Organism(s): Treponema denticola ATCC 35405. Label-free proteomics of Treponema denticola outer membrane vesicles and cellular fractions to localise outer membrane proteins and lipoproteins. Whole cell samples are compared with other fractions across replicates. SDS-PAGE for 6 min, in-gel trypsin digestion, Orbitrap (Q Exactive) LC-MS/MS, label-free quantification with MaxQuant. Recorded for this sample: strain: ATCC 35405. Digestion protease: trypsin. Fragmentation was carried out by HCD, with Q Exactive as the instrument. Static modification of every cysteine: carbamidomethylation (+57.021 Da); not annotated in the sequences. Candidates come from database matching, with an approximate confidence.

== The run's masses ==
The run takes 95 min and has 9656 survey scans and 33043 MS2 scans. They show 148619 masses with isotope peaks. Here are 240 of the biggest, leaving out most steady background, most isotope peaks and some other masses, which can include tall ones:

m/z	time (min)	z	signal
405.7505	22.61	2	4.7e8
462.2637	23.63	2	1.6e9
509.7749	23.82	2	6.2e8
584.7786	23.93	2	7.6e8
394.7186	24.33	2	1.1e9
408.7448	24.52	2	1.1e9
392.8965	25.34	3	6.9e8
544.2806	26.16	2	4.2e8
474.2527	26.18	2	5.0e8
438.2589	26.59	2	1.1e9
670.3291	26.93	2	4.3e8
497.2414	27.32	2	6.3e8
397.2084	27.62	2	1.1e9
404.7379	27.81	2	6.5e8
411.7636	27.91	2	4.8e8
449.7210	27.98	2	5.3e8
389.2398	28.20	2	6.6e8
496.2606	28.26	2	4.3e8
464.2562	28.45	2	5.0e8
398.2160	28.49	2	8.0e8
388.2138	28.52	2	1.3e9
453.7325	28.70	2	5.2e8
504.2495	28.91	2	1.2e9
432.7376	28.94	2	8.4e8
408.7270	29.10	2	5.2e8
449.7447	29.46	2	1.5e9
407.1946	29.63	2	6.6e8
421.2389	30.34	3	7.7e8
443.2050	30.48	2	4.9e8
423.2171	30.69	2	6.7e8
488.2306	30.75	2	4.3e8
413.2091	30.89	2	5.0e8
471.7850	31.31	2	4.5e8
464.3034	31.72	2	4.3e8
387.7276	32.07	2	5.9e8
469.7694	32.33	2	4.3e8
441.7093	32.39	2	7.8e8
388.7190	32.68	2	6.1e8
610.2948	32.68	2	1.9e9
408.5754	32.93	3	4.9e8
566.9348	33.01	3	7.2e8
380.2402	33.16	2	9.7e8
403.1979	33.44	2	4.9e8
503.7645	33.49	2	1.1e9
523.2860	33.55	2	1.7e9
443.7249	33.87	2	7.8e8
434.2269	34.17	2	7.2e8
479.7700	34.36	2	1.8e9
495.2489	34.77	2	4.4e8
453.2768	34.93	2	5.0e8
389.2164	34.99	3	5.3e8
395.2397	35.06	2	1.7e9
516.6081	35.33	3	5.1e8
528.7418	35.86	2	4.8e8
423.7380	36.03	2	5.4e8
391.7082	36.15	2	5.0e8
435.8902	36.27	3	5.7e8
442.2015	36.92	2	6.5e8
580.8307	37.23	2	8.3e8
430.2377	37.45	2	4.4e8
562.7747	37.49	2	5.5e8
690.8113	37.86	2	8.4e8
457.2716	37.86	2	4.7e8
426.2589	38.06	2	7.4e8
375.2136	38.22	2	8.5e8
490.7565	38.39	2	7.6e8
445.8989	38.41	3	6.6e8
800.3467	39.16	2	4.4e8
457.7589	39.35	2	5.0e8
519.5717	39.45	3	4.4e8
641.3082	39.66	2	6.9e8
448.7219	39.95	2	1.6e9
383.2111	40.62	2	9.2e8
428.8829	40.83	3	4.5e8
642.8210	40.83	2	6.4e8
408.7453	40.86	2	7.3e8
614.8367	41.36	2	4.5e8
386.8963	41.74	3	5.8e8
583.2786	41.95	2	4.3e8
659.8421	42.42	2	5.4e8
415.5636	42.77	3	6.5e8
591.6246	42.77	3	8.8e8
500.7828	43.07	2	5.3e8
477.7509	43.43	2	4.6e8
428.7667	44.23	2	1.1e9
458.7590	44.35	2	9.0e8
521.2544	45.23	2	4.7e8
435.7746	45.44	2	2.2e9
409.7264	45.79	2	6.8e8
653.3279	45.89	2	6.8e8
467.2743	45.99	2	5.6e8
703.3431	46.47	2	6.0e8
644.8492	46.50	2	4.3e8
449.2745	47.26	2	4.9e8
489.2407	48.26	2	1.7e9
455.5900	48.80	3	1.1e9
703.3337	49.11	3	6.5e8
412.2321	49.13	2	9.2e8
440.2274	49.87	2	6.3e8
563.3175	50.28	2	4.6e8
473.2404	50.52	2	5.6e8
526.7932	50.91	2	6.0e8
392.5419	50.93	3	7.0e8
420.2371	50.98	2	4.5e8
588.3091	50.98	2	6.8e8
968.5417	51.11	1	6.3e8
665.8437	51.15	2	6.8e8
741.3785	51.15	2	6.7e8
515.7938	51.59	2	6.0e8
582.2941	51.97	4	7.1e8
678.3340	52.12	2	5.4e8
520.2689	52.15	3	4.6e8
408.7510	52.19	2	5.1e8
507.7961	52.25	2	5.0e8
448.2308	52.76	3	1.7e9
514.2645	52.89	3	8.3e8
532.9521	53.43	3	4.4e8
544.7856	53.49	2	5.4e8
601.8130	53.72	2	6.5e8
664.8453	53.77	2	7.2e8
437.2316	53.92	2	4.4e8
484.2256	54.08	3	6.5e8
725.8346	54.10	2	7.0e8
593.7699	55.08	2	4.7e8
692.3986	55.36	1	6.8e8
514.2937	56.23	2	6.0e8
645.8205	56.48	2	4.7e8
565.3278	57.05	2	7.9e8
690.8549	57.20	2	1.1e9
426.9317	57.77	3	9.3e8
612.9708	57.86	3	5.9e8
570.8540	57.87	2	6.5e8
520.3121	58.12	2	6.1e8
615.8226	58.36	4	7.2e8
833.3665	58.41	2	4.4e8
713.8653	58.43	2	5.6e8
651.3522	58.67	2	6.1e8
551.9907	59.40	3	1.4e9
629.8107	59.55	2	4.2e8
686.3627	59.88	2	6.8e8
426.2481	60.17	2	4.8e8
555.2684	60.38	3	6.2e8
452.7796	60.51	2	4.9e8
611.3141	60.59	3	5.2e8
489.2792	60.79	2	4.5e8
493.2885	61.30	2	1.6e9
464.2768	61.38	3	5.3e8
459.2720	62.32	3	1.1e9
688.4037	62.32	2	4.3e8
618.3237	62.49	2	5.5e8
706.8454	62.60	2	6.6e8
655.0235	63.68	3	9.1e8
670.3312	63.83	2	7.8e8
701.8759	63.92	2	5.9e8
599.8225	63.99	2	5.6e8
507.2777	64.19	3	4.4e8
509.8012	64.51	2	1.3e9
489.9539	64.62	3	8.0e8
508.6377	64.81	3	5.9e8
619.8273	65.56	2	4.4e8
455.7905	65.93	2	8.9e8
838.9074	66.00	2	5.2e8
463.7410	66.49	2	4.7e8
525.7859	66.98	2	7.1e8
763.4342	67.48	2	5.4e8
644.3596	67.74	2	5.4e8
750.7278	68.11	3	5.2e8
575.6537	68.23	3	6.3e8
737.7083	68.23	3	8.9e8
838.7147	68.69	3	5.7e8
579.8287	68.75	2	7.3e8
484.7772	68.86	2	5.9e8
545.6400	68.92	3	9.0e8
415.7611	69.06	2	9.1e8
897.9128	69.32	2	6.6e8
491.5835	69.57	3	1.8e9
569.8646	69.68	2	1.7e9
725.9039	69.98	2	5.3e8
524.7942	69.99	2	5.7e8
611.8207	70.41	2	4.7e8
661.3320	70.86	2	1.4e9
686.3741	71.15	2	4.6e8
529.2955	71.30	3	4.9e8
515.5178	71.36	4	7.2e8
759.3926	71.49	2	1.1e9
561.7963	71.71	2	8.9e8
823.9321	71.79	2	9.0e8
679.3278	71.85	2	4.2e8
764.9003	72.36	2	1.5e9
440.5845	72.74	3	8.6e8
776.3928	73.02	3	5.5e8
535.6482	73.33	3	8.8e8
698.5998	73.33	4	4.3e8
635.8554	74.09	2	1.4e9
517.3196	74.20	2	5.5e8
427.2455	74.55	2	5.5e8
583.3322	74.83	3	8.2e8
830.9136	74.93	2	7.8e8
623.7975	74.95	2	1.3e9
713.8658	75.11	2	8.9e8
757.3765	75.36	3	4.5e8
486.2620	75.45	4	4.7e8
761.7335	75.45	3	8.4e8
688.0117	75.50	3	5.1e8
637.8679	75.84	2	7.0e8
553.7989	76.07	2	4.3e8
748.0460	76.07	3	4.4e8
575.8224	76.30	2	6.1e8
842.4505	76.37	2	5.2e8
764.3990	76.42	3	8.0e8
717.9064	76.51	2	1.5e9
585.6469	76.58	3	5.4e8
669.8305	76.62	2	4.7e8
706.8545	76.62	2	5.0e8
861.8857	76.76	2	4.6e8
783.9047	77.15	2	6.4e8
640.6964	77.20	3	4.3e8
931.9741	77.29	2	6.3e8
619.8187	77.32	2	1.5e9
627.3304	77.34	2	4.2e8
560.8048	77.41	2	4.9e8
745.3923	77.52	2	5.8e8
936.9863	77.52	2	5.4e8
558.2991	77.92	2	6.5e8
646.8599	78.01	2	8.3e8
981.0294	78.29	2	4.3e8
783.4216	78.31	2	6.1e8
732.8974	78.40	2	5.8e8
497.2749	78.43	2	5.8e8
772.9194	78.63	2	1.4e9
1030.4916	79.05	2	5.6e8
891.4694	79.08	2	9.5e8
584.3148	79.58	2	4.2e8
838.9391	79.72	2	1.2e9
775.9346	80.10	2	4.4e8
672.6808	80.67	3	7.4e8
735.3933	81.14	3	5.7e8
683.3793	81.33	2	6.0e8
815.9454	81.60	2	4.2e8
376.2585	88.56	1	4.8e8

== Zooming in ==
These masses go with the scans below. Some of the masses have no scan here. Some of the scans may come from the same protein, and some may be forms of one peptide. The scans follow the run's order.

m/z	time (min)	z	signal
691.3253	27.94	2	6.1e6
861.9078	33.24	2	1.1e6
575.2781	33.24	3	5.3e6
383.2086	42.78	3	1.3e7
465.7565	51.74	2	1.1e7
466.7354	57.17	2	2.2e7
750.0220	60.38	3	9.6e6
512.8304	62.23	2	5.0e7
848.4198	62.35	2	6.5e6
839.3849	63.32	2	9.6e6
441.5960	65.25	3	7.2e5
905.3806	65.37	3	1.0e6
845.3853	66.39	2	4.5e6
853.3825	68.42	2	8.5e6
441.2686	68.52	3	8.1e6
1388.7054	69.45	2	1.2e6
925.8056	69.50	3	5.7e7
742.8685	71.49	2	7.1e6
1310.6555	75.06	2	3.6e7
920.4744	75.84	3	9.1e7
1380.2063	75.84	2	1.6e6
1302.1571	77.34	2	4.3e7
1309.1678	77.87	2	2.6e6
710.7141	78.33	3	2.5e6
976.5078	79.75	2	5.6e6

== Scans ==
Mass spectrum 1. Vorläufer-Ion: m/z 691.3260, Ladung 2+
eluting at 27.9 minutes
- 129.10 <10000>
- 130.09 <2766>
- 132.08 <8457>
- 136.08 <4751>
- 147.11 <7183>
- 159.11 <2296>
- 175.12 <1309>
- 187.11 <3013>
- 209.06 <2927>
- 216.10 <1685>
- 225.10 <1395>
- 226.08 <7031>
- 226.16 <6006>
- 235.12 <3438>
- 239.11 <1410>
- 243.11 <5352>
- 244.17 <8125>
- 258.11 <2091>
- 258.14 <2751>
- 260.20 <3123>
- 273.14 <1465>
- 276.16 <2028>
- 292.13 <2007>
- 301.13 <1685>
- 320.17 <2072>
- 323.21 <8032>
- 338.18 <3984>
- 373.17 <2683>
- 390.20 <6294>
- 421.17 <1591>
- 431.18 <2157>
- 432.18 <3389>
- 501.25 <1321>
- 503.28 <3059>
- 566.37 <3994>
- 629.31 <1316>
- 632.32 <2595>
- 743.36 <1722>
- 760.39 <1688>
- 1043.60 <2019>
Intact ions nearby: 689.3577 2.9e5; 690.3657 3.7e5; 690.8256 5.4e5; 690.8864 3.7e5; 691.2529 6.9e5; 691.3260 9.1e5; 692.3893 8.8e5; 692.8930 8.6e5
Ranked matches:
* NQNTYQEINEK picked at isotope +1 [99%]
Labelled peaks: y1 147.11, y2 276.16, y3 390.20, y4 503.28, y5 632.32, y6 760.39, b2 243.11, y1-H2O 129.10, y1-NH3 130.09, y2-H2O 258.14, y3-NH3 373.17, y6-NH3 743.36, b2-H2O 225.10, b2-NH3 226.08, internal YQE 421.17, immonium Y 136.08

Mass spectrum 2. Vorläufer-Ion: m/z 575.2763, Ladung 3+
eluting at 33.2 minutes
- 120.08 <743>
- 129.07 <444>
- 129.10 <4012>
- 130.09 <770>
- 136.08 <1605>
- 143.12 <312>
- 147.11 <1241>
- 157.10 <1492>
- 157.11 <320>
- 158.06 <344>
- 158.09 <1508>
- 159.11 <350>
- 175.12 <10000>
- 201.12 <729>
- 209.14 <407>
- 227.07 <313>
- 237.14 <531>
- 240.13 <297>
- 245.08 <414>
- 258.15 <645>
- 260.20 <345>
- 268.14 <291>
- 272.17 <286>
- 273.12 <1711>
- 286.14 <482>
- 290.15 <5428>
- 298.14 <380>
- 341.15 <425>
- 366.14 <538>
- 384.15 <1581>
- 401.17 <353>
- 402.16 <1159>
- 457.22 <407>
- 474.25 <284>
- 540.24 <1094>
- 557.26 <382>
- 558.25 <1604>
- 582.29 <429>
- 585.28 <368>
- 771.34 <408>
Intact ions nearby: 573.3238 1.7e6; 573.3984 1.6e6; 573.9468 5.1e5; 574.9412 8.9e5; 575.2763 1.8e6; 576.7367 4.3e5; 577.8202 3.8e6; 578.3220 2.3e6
Ranked matches:
* HVGYQEGIEQGSYQK picked at isotope +1 [90%]
Labelled peaks: y1 147.11, y5 582.29, b2 237.14, b4 457.22, b5 585.28, b7 771.34, y1-H2O 129.10, y1-NH3 130.09, y2-NH3 258.15, a2 209.14, immonium Y 136.08

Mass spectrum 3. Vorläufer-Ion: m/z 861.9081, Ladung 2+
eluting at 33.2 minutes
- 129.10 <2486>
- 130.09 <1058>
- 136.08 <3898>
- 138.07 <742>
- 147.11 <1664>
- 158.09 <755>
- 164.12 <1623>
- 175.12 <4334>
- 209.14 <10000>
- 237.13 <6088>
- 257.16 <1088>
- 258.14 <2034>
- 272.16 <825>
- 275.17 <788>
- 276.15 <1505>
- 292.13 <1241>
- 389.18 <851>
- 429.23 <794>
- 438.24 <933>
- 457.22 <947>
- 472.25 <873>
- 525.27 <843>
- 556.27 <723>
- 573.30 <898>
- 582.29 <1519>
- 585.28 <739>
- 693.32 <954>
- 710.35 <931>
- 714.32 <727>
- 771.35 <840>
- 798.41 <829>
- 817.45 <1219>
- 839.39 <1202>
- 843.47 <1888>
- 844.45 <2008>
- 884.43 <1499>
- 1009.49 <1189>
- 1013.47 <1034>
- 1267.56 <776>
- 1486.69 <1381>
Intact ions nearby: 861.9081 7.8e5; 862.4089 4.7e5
Ranked matches:
* HVGYQEGIEQGSYQK [99%]
Labelled peaks: y1 147.11, y2 275.17, y3 438.24, y4 525.27, y5 582.29, y6 710.35, y7 839.39, y9 1009.49, y13 1486.69, b2 237.13, b4 457.22, b5 585.28, b6 714.32, b7 771.35, b8 884.43, b9 1013.47, y1-H2O 129.10, y1-NH3 130.09, y2-H2O 257.16, y2-NH3 258.14, y6-NH3 693.32, b3-H2O 276.15, b12-H2O 1267.56, a2 209.14, a4 429.23, internal YQ 292.13, immonium Y 136.08

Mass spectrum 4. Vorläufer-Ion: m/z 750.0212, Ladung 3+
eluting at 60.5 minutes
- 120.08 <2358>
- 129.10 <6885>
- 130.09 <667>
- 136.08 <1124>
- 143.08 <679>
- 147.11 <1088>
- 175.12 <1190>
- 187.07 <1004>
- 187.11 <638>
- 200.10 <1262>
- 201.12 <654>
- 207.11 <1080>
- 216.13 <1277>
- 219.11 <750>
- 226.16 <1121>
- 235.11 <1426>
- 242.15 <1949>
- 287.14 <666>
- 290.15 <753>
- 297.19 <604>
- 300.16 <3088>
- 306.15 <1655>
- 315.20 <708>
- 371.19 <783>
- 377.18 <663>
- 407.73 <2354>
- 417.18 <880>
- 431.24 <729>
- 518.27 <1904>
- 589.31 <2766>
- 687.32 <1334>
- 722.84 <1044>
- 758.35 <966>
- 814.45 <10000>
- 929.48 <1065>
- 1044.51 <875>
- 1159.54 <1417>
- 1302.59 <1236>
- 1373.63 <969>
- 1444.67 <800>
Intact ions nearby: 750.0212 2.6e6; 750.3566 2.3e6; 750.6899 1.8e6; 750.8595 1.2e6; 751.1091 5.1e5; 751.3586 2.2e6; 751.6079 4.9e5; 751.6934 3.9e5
Ranked matches:
* ADIAQSFAAAE[Methyl]DDDPKASGAAGR [90%]
Labelled peaks: y1 175.12, y5 431.24, y6 518.27, y7 589.31, y9 814.45, y9^2 407.73, y10 929.48, y11 1044.51, y12 1159.54, y13 1302.59, y14 1373.63, y14^2 687.32, y15 1444.67, y15^2 722.84, y16^2 758.35, b2 187.07, b3 300.16, b4 371.19, internal AA 143.08, internal AQ 200.10, internal SF-CO 207.11, internal FA 219.11, internal PK 226.16, internal SF 235.11, internal AQS 287.14, internal FAA 290.15, internal PKA 297.19, internal SFA 306.15, internal SFAA 377.18, immonium F 120.08

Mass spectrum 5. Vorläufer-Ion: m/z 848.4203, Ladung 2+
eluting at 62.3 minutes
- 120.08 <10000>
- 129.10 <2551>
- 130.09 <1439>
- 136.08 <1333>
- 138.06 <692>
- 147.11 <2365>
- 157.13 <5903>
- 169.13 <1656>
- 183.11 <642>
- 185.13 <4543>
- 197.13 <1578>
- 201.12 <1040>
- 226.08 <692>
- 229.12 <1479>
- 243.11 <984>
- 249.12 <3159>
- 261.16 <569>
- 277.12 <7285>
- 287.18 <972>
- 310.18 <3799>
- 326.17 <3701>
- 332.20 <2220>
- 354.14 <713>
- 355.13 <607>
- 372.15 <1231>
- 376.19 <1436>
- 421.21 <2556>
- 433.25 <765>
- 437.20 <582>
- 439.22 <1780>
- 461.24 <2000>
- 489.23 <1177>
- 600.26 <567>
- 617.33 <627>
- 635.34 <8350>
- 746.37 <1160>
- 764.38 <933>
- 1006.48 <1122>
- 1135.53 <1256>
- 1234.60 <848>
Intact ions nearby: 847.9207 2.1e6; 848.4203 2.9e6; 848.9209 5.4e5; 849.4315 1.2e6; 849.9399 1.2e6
Ranked matches:
* AIFEVENQEPVEYK picked at isotope +1 [99%]
Labelled peaks: y1 147.11, y2 310.18, y3 439.22, y5 635.34, y6 764.38, y8 1006.48, y9 1135.53, y10 1234.60, b2 185.13, b3 332.20, b4 461.24, y1-H2O 129.10, y1-NH3 130.09, y3-H2O 421.21, y5-H2O 617.33, y6-H2O 746.37, a2 157.13, a4 433.25, internal PV-CO 169.13, internal PV 197.13, internal EV-CO 201.12, internal EV 229.12, internal NQ 243.11, internal FE-CO 249.12, internal IF 261.16, internal FE 277.12, internal EPV 326.17, internal ENQ-H2O 354.14, internal ENQ 372.15, internal FEV 376.19, internal PVEY 489.23, immonium F 120.08, immonium Y 136.08

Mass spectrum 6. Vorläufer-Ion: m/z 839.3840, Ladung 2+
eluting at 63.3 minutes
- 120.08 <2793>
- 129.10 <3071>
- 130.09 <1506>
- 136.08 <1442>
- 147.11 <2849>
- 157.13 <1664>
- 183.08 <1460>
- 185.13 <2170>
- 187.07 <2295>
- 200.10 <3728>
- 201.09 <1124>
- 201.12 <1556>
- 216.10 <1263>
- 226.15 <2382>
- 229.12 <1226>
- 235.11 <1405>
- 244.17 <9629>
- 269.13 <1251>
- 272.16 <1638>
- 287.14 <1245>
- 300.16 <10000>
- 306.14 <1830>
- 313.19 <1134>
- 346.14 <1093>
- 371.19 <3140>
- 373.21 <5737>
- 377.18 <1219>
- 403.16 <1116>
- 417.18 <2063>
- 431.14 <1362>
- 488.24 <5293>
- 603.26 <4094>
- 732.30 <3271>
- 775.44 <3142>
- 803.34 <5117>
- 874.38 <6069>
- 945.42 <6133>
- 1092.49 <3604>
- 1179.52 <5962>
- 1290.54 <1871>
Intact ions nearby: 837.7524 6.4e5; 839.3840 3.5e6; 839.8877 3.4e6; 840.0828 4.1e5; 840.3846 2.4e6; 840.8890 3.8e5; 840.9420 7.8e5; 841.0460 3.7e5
Ranked matches: unidentified

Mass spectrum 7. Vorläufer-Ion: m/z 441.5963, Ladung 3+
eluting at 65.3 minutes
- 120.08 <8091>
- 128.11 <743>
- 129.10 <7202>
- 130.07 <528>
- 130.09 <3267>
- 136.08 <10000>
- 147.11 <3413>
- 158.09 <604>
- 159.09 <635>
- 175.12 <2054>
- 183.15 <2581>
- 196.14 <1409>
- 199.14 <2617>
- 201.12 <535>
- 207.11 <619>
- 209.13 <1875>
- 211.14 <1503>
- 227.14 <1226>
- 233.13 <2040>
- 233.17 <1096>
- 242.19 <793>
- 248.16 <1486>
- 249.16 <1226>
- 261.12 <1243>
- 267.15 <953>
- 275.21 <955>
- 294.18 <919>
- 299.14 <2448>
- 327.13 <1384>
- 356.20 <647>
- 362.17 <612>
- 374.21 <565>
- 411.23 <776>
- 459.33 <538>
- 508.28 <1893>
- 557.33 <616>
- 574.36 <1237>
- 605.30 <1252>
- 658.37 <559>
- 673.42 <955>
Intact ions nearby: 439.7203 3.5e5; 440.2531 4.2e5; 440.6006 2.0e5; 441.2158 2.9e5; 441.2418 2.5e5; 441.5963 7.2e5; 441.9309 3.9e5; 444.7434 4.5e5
Ranked matches:
* YYIPIVN[Deamidated]ALKK [98%]
Labelled peaks: y1 147.11, y2 275.21, y4 459.33, y5 574.36, y6 673.42, b2 327.13, y1-H2O 129.10, y1-NH3 130.09, y5-NH3 557.33, a2 299.14, internal YIP 374.21, immonium Y 136.08

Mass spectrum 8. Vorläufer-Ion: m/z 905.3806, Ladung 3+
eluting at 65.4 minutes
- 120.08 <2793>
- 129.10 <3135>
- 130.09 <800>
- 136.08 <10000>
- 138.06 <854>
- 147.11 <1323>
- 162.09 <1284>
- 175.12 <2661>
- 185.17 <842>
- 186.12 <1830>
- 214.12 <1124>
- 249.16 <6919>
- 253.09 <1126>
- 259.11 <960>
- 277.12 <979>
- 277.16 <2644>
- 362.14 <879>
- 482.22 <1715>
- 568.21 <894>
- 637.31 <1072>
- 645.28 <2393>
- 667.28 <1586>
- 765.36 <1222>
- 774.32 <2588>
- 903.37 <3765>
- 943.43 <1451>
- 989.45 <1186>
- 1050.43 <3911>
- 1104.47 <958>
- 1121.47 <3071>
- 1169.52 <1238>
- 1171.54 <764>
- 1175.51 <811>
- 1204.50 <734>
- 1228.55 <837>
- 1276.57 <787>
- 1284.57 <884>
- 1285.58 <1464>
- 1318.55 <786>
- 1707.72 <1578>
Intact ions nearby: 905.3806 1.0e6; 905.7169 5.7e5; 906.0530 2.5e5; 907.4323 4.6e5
Ranked matches:
* YIVNNSHDPEYNM[Oxidation]AFEEYCFR [99%]
Labelled peaks: y1 175.12, y3 482.22, y4 645.28, y5 774.32, y6 903.37, y7 1050.43, y8 1121.47, b2 277.16, b8 943.43, b10 1169.52, y10-CH4SO 1318.55, y13-CH4SO 1707.72, a2 249.16, internal VN-CO 186.12, internal VN 214.12, internal HD 253.09, internal FE 277.12, immonium F 120.08, immonium Y 136.08

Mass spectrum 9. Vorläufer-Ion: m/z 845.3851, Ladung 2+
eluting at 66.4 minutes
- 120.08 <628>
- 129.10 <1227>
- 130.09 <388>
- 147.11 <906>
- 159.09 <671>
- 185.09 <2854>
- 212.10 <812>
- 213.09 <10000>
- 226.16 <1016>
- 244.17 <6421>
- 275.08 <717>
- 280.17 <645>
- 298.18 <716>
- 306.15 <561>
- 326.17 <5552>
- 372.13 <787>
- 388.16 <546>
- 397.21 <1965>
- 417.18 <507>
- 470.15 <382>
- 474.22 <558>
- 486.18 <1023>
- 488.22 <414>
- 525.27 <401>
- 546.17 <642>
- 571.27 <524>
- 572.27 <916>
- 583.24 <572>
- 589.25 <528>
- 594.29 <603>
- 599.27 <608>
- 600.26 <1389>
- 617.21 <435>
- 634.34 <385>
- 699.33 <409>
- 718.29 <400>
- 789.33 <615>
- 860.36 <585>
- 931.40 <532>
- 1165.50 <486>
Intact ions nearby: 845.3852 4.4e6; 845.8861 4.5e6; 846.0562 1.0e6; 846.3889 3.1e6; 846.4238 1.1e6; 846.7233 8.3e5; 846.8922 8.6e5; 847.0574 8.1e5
Ranked matches:
* [Delta:H(2)C(2)]-ADIAQSFAAAEDDDPK [90%]
Labelled peaks: y1 147.11, y2 244.17, y4 474.22, y5 589.25, y6 718.29, y7 789.33, y8 860.36, y9 931.40, y11 1165.50, b2 213.09, b3 326.17, b4 397.21, b5 525.27, y1-H2O 129.10, y1-NH3 130.09, y2-H2O 226.16, b6-H2O 594.29, a2 185.09, a3 298.18, internal SFA 306.15, immonium F 120.08

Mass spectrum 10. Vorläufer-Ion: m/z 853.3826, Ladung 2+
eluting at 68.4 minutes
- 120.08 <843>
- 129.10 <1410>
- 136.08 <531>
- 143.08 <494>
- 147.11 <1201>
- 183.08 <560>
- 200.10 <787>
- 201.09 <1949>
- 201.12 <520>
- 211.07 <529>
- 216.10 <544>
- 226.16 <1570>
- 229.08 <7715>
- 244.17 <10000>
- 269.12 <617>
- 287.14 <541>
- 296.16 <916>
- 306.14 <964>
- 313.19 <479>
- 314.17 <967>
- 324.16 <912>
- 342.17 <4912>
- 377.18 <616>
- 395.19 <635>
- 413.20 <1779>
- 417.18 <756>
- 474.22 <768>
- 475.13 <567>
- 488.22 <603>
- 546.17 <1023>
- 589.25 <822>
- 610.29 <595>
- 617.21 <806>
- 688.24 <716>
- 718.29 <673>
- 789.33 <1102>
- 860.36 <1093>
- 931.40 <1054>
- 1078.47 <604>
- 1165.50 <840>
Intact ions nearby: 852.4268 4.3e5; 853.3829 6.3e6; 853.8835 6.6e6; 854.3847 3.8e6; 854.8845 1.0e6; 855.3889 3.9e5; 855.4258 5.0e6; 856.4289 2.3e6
Relative to scan 9, this peptide measures about 16.00 Da heavier. The peaks in common include that scan's y2, y4, y5, y6, y7, y8, y9 and y11. Shifted by that mass: that scan's b2 to 229.08, b3 to 342.17, b4 to 413.20.
Ranked matches:
* [Acetyl]-ADIAQSFAAAEDDDPK [85%]
* none of these [15%]
Labelled peaks: y1 147.11, y2 244.17, y4 474.22, y5 589.25, y6 718.29, y7 789.33, y8 860.36, y9 931.40, y10 1078.47, y11 1165.50, b2 229.08, b3 342.17, b4 413.20, y1-H2O 129.10, y2-H2O 226.16, b2-H2O 211.07, b3-H2O 324.16, b4-H2O 395.19, b6-H2O 610.29, a2 201.09, a3 314.17, internal AA 143.08, internal AQ 200.10, internal QS 216.10, internal AQS-H2O 269.12, internal AQS 287.14, internal SFA 306.14, internal IAQ 313.19, internal SFAA 377.18, internal EDDD 475.13, immonium F 120.08

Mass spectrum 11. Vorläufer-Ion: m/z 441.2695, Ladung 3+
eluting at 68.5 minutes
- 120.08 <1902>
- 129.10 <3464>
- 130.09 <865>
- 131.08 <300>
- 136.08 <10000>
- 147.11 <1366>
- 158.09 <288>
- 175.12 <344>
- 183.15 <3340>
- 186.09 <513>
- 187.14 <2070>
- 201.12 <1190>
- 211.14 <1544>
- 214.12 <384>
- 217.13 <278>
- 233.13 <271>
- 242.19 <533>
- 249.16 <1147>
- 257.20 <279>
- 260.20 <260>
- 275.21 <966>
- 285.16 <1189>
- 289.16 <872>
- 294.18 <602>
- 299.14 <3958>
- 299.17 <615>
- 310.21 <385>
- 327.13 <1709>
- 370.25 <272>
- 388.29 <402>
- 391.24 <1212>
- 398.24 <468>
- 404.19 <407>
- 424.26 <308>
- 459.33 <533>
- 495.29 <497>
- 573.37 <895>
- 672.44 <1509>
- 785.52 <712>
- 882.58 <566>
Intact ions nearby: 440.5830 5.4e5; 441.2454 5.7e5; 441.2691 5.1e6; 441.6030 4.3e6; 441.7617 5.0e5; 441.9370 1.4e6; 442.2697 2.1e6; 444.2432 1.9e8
Compared with scan 7, the neutral mass is about 0.98 Da lighter. Recurring here: scan 7's b2, y1, y2 and y4. Shifted by that mass: scan 7's y5 to 573.37, y6 to 672.44.
Ranked matches:
* YYIPIVNALKK [99%]
Labelled peaks: y1 147.11, y2 275.21, y3 388.29, y4 459.33, y5 573.37, y6 672.44, y7 785.52, y8 882.58, b2 327.13, y1-H2O 129.10, y1-NH3 130.09, y2-H2O 257.20, a2 299.14, internal NA-CO 158.09, internal IP-CO 183.15, internal NA 186.09, internal IP 211.14, internal VN 214.12, internal LK 242.19, internal VNA 285.16, internal NAL 299.17, internal PIV 310.21, internal IVNA 398.24, internal PIVN 424.26, internal PIVNA 495.29, immonium Y 136.08

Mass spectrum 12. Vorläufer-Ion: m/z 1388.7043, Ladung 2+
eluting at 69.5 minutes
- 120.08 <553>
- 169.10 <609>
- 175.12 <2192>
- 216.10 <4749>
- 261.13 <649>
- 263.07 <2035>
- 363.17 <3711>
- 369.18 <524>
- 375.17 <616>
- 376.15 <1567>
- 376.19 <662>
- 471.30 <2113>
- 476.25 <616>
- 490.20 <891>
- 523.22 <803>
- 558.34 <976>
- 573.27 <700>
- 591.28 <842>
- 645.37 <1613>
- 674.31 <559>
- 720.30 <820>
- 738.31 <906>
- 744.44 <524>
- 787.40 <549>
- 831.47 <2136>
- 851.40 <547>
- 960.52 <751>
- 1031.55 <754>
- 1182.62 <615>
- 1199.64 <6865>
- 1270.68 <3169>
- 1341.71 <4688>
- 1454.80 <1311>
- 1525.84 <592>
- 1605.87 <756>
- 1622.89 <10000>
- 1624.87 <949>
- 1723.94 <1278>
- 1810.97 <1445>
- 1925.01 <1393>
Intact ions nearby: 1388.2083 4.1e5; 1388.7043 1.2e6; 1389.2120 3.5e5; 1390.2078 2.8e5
Ranked matches:
* SQFIDM[Oxidation]LNSTPAIAAPAAESVSSPAKR picked at isotope +1 [99%]
Labelled peaks: y1 175.12, y4 471.30, y5 558.34, y6 645.37, y7 744.44, y8 831.47, y9 960.52, y10 1031.55, y12 1199.64, y13 1270.68, y14 1341.71, y15 1454.80, y16 1525.84, y17 1622.89, y18 1723.94, y19 1810.97, y20 1925.01, b2 216.10, b3 363.17, b4 476.25, b5 591.28, b6 738.31, b7 851.40, y12-NH3 1182.62, y17-NH3 1605.87, b5-H2O 573.27, b6-CH4SO 674.31, b6-H2O 720.30, b7-CH4SO 787.40, internal PA 169.10, internal M[Oxidation]L 261.13, internal DM[Oxidation] 263.07, internal PAAE 369.18, internal M[Oxidation]LN 375.17, internal IDM[Oxidation] 376.15, internal FID 376.19, internal DM[Oxidation]LN 490.20, internal FIDM[Oxidation] 523.22, immonium F 120.08

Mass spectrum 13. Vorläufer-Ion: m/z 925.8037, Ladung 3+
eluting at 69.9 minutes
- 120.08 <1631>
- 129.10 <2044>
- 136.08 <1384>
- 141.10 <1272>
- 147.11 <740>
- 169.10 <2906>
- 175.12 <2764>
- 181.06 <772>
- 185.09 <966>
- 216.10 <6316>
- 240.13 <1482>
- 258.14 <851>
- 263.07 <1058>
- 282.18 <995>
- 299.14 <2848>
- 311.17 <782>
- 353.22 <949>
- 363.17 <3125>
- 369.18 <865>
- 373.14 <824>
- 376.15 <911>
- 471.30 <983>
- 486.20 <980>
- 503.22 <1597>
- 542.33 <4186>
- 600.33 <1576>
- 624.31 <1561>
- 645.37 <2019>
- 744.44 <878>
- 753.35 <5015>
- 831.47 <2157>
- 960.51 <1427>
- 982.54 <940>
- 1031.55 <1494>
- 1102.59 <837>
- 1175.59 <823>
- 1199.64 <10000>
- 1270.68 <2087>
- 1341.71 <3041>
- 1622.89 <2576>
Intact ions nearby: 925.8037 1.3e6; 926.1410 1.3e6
Ranked matches:
* SQFIDM[Oxidation]LNSTPAIAAPAAESVSSPAKR [99%]
Labelled peaks: y1 175.12, y4 471.30, y6 645.37, y7 744.44, y8 831.47, y9 960.51, y10 1031.55, y11 1102.59, y12 1199.64, y12^2 600.33, y13 1270.68, y14 1341.71, y17 1622.89, b2 216.10, b3 363.17, internal PA-CO 141.10, internal PA 169.10, internal SP 185.09, internal AAP 240.13, internal DM[Oxidation] 263.07, internal PAI 282.18, internal AAPA 311.17, internal PAIA 353.22, internal PAAE 369.18, immonium F 120.08

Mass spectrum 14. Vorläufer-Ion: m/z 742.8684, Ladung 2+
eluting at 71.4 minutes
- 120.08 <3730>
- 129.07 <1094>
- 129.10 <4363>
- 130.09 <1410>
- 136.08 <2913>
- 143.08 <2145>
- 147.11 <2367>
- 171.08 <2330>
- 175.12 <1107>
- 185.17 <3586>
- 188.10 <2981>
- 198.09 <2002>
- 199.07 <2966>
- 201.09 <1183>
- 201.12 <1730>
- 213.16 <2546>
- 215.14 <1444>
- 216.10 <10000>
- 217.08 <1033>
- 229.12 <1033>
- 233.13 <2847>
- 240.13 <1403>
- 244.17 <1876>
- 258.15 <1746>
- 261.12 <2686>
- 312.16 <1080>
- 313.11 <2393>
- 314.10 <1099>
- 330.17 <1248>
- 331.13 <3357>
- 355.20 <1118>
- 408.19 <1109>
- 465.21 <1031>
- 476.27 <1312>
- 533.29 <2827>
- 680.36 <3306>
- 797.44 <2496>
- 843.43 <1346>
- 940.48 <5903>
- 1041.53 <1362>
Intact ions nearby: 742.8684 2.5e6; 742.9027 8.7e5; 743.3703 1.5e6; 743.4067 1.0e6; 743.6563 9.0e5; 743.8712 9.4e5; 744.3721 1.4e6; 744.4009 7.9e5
Ranked matches:
* NTDLTPYFGSLEK [99%]
Labelled peaks: y1 147.11, y4 476.27, y5 533.29, y6 680.36, y7 843.43, y8 940.48, y9 1041.53, b2 216.10, b3 331.13, y1-H2O 129.10, y1-NH3 130.09, y2-H2O 258.15, b2-H2O 198.09, b2-NH3 199.07, b3-H2O 313.11, b3-NH3 314.10, a2 188.10, internal SL 201.12, internal LT 215.14, internal TD 217.08, internal DL 229.12, internal PY-CO 233.13, internal PY 261.12, internal TDL-H2O 312.16, internal TDL 330.17, internal PYF 408.19, internal PYFG 465.21, immonium F 120.08, immonium Y 136.08

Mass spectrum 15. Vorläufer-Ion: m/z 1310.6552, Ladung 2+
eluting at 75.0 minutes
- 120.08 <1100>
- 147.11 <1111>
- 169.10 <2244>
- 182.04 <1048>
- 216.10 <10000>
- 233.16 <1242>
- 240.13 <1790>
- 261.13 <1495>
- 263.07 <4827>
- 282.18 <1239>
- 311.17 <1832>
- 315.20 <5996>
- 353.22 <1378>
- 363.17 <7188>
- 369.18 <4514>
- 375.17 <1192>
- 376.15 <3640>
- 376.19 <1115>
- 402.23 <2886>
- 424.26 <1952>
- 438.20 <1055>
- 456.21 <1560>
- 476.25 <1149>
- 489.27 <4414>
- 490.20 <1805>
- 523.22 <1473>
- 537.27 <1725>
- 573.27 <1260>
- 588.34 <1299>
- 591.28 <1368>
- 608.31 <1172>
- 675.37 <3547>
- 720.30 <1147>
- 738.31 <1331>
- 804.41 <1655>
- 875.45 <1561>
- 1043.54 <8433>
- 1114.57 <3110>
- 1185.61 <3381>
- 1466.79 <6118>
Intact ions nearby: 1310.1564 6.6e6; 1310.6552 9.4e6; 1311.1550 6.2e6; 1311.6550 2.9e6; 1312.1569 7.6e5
Ranked matches:
* SQFIDM[Oxidation]LNSTPAIAAPAAESVSSPAK picked at isotope +1 [98%]
Labelled peaks: y1 147.11, y3 315.20, y4 402.23, y5 489.27, y6 588.34, y7 675.37, y8 804.41, y9 875.45, y11 1043.54, y12 1114.57, y13 1185.61, y16 1466.79, b2 216.10, b3 363.17, b4 476.25, b5 591.28, b6 738.31, b5-H2O 573.27, b6-H2O 720.30, internal PA 169.10, internal AAP 240.13, internal M[Oxidation]L 261.13, internal DM[Oxidation] 263.07, internal PAI 282.18, internal AAPA 311.17, internal PAIA 353.22, internal PAAE 369.18, internal M[Oxidation]LN 375.17, internal IDM[Oxidation] 376.15, internal FID 376.19, internal PAIAA 424.26, internal PAAES 456.21, internal DM[Oxidation]LN 490.20, internal FIDM[Oxidation] 523.22, immonium F 120.08

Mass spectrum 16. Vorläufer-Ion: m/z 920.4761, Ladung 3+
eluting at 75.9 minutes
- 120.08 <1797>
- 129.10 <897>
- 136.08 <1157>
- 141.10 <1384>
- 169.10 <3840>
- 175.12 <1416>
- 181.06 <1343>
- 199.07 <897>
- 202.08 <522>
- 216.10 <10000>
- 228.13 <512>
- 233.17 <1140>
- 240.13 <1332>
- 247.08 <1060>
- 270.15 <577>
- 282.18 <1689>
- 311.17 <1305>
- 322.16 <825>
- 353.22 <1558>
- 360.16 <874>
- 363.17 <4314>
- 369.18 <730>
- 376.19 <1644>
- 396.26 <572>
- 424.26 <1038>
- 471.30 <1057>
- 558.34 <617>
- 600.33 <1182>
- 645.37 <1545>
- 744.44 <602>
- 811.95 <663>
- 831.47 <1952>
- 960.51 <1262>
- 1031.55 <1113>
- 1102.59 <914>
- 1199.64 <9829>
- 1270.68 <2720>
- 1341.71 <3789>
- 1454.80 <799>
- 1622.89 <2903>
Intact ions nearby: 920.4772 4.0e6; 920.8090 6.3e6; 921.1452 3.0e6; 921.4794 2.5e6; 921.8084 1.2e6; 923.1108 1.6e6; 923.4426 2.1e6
Compared with scan 13, this peptide measures about 15.98 Da lighter. Shared peaks include scan 13's y9, y10, y11, y12, y12^2, y13, y14 and y17.
Ranked matches:
* SQFIDMLNSTPAIAAPAAESVSSPAKR [99%]
Labelled peaks: y1 175.12, y4 471.30, y5 558.34, y6 645.37, y7 744.44, y8 831.47, y9 960.51, y10 1031.55, y11 1102.59, y12 1199.64, y12^2 600.33, y13 1270.68, y14 1341.71, y15 1454.80, y17 1622.89, y17^2 811.95, b2 216.10, b3 363.17, b2-NH3 199.07, internal PA-CO 141.10, internal PA 169.10, internal NS 202.08, internal LN 228.13, internal AAP 240.13, internal DM 247.08, internal TPA 270.15, internal PAI 282.18, internal AAPA 311.17, internal PAIA 353.22, internal IDM 360.16, internal PAAE 369.18, internal FID 376.19, internal PAIAA 424.26, immonium F 120.08

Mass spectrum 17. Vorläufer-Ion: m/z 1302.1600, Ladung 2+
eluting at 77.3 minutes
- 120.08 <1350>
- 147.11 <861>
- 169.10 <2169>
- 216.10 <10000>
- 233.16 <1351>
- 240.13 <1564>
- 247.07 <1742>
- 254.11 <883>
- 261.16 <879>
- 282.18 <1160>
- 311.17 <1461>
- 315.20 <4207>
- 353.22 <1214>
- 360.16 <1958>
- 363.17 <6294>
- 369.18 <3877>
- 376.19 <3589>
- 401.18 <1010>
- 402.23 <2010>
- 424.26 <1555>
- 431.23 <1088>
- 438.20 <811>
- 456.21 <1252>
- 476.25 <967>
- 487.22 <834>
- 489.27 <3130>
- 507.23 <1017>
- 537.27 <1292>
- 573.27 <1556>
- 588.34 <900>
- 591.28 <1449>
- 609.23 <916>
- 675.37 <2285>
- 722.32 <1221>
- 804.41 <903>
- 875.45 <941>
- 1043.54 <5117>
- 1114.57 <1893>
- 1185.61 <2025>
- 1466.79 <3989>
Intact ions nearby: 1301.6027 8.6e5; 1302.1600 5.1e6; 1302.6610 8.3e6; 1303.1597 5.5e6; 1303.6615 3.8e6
Compared with scan 16, this peptide measures about 156.10 Da lighter. Recurring here: that scan's b2 and b3. Moved by the same mass: scan 16's y4 to 315.20 (y3 here), y5 to 402.23 (y4 here), y6 to 489.27 (y5 here), y7 to 588.34 (y6 here), y8 to 675.37 (y7 here).
Ranked matches:
* SQFIDMLNSTPAIAAPAAESVSSPAK [99%]
Labelled peaks: y1 147.11, y3 315.20, y4 402.23, y5 489.27, y6 588.34, y7 675.37, y8 804.41, y9 875.45, y11 1043.54, y12 1114.57, y13 1185.61, y16 1466.79, b2 216.10, b3 363.17, b4 476.25, b5 591.28, b6 722.32, b5-H2O 573.27, internal PA 169.10, internal FI-CO 233.16, internal AAP 240.13, internal DM 247.07, internal FI 261.16, internal PAI 282.18, internal AAPA 311.17, internal PAIA 353.22, internal IDM 360.16, internal PAAE 369.18, internal FID 376.19, internal PAIAA 424.26, internal PAAES 456.21, internal FIDM 507.23, immonium F 120.08

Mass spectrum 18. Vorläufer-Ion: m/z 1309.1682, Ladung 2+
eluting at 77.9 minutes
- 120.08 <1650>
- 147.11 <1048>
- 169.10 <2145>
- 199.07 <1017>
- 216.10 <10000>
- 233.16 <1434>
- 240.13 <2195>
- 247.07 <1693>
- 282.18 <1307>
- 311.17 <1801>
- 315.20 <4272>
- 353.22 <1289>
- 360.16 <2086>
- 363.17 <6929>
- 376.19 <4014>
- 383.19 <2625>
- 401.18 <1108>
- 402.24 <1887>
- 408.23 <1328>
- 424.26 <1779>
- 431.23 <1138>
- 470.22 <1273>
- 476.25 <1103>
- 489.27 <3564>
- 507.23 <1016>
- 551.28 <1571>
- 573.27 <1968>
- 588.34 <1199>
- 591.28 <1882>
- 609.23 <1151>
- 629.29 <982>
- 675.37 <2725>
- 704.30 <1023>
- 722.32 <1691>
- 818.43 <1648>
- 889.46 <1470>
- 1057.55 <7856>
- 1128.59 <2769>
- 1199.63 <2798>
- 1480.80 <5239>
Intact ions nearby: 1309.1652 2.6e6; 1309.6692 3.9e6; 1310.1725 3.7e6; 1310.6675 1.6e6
Compared with scan 17, the neutral mass is about 14.02 Da heavier. Recurring here: that scan's b4, b6, y1, y3, y4, y5, y6 and y7. Moved by the same mass: that scan's y8 to 818.43, y9 to 889.46, y11 to 1057.55, y12 to 1128.59, y13 to 1199.63.
Ranked matches:
* SQFIDMLNSTPAIAAPAAE[Methyl]SVSSPAK [90%]
Labelled peaks: y1 147.11, y3 315.20, y4 402.24, y5 489.27, y6 588.34, y7 675.37, y8 818.43, y9 889.46, y11 1057.55, y12 1128.59, y13 1199.63, y16 1480.80, b2 216.10, b3 363.17, b4 476.25, b6 722.32, b2-NH3 199.07, b5-H2O 573.27, internal PA 169.10, internal AAP 240.13, internal DM 247.07, internal PAI 282.18, internal AAPA 311.17, internal PAIA 353.22, internal IDM 360.16, internal FID 376.19, internal PAAE[Methyl] 383.19, internal PAIAA 424.26, internal PAAE[Methyl]S 470.22, internal FIDM 507.23, immonium F 120.08

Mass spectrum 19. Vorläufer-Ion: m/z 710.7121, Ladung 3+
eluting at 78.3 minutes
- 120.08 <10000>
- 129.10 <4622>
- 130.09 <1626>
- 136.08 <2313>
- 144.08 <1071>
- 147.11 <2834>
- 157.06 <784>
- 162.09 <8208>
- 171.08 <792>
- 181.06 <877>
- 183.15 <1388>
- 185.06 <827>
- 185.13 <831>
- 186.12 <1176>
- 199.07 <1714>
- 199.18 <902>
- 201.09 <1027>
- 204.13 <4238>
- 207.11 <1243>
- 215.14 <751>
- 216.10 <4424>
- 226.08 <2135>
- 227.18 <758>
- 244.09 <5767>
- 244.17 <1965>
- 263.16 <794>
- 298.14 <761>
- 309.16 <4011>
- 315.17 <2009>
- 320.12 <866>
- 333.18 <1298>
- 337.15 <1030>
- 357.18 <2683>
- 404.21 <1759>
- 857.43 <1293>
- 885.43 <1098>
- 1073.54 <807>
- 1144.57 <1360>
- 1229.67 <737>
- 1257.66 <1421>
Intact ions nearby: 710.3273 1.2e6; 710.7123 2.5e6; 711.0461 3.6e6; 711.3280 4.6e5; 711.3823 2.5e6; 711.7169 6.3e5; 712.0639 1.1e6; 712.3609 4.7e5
Ranked matches:
* NEILANLNDRFEALLAEGK [90%]
Labelled peaks: y1 147.11, y2 204.13, y3 333.18, y4 404.21, b2 244.09, b3 357.18, y1-H2O 129.10, y1-NH3 130.09, y2-H2O 186.12, y3-H2O 315.17, b2-H2O 226.08, a2 216.10, internal LA 185.13, internal IL-CO 199.18, internal EA 201.09, internal IL 227.18, immonium F 120.08

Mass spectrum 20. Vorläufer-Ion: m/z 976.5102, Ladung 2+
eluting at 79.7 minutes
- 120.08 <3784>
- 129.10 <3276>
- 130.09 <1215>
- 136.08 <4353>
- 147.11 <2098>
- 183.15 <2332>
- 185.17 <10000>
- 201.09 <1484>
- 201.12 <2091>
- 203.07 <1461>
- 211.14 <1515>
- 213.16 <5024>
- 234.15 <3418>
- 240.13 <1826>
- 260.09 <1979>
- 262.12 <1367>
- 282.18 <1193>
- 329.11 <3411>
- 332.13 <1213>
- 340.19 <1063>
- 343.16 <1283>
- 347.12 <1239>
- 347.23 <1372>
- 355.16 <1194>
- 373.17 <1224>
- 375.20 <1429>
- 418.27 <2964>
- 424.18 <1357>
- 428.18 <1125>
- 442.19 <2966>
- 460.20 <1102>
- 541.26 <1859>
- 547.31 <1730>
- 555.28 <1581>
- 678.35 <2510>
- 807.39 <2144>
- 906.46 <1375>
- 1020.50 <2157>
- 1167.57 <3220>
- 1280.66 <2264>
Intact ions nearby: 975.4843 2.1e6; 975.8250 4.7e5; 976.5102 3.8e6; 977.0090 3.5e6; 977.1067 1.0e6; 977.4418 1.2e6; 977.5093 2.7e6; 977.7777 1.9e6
Ranked matches:
* VLSDGSILFNVEMEALSK [99%]
Labelled peaks: y1 147.11, y2 234.15, y3 347.23, y4 418.27, y5 547.31, y6 678.35, y7 807.39, y8 906.46, y9 1020.50, y10 1167.57, y11 1280.66, b2 213.16, y1-H2O 129.10, y1-NH3 130.09, b3-H2O 282.18, b6-H2O 541.26, a2 185.17, internal EA 201.09, internal LS 201.12, internal SD 203.07, internal SDG 260.09, internal FN 262.12, internal MEA 332.13, internal NVE 343.16, internal SDGS 347.12, internal LSDG 373.17, internal LFN 375.20, immonium F 120.08

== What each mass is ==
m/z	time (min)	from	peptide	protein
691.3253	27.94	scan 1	NQNTYQEINEK picked at isotope +1	lipoate--protein ligase (Q73MF7)
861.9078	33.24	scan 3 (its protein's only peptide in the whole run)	HVGYQEGIEQGSYQK	Rpn family recombination-promoting nuclease/putative transposase (Q73QP0) (rests on one peptide)
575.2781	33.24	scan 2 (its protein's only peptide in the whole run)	HVGYQEGIEQGSYQK picked at isotope +1	Rpn family recombination-promoting nuclease/putative transposase (Q73QP0) (rests on one peptide)
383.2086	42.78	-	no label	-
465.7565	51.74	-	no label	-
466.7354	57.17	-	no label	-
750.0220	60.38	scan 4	ADIAQSFAAAE[Methyl]DDDPKASGAAGR	cfpA
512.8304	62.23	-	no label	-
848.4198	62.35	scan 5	AIFEVENQEPVEYK picked at isotope +1	lipoate--protein ligase (Q73MF7)
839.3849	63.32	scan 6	no label	-
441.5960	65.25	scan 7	YYIPIVN[Deamidated]ALKK	lipoate--protein ligase (Q73MF7)
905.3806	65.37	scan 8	YIVNNSHDPEYNM[Oxidation]AFEEYCFR	lipoate--protein ligase (Q73MF7)
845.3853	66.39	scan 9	[Delta:H(2)C(2)]-ADIAQSFAAAEDDDPK	cfpA
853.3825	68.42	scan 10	[Acetyl]-ADIAQSFAAAEDDDPK	cfpA
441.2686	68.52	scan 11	YYIPIVNALKK	lipoate--protein ligase (Q73MF7)
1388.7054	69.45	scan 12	SQFIDM[Oxidation]LNSTPAIAAPAAESVSSPAKR picked at isotope +1	cfpA
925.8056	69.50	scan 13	SQFIDM[Oxidation]LNSTPAIAAPAAESVSSPAKR	cfpA
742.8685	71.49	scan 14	NTDLTPYFGSLEK	lipoate--protein ligase (Q73MF7)
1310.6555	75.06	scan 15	SQFIDM[Oxidation]LNSTPAIAAPAAESVSSPAK picked at isotope +1	cfpA
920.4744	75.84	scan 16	SQFIDMLNSTPAIAAPAAESVSSPAKR	cfpA
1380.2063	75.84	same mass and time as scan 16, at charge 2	SQFIDMLNSTPAIAAPAAESVSSPAKR	cfpA
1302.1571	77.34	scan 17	SQFIDMLNSTPAIAAPAAESVSSPAK	cfpA
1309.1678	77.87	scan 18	SQFIDMLNSTPAIAAPAAE[Methyl]SVSSPAK	cfpA
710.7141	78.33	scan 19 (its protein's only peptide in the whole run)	NEILANLNDRFEALLAEGK	Membrane protein, putative (Q73NW6) (rests on one peptide)
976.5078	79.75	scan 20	VLSDGSILFNVEMEALSK	lipoate--protein ligase (Q73MF7)

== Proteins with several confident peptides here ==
- Scans 1, 5, 7, 8, 11, 14 and 20: 6 peptides of lipoate--protein ligase (TDE_1551, Q73MF7). These scans cover residues 3-23, 47-57, 102-112, 144-161, 205-218 and 310-322 of its 331 residues.
- Scans 4, 9, 10, 12, 13, 15, 16, 17 and 18: 4 peptides of Cytoplasmic filament protein A (cfpA, Q73PF7). These scans cover residues 601-650 of its 682 residues.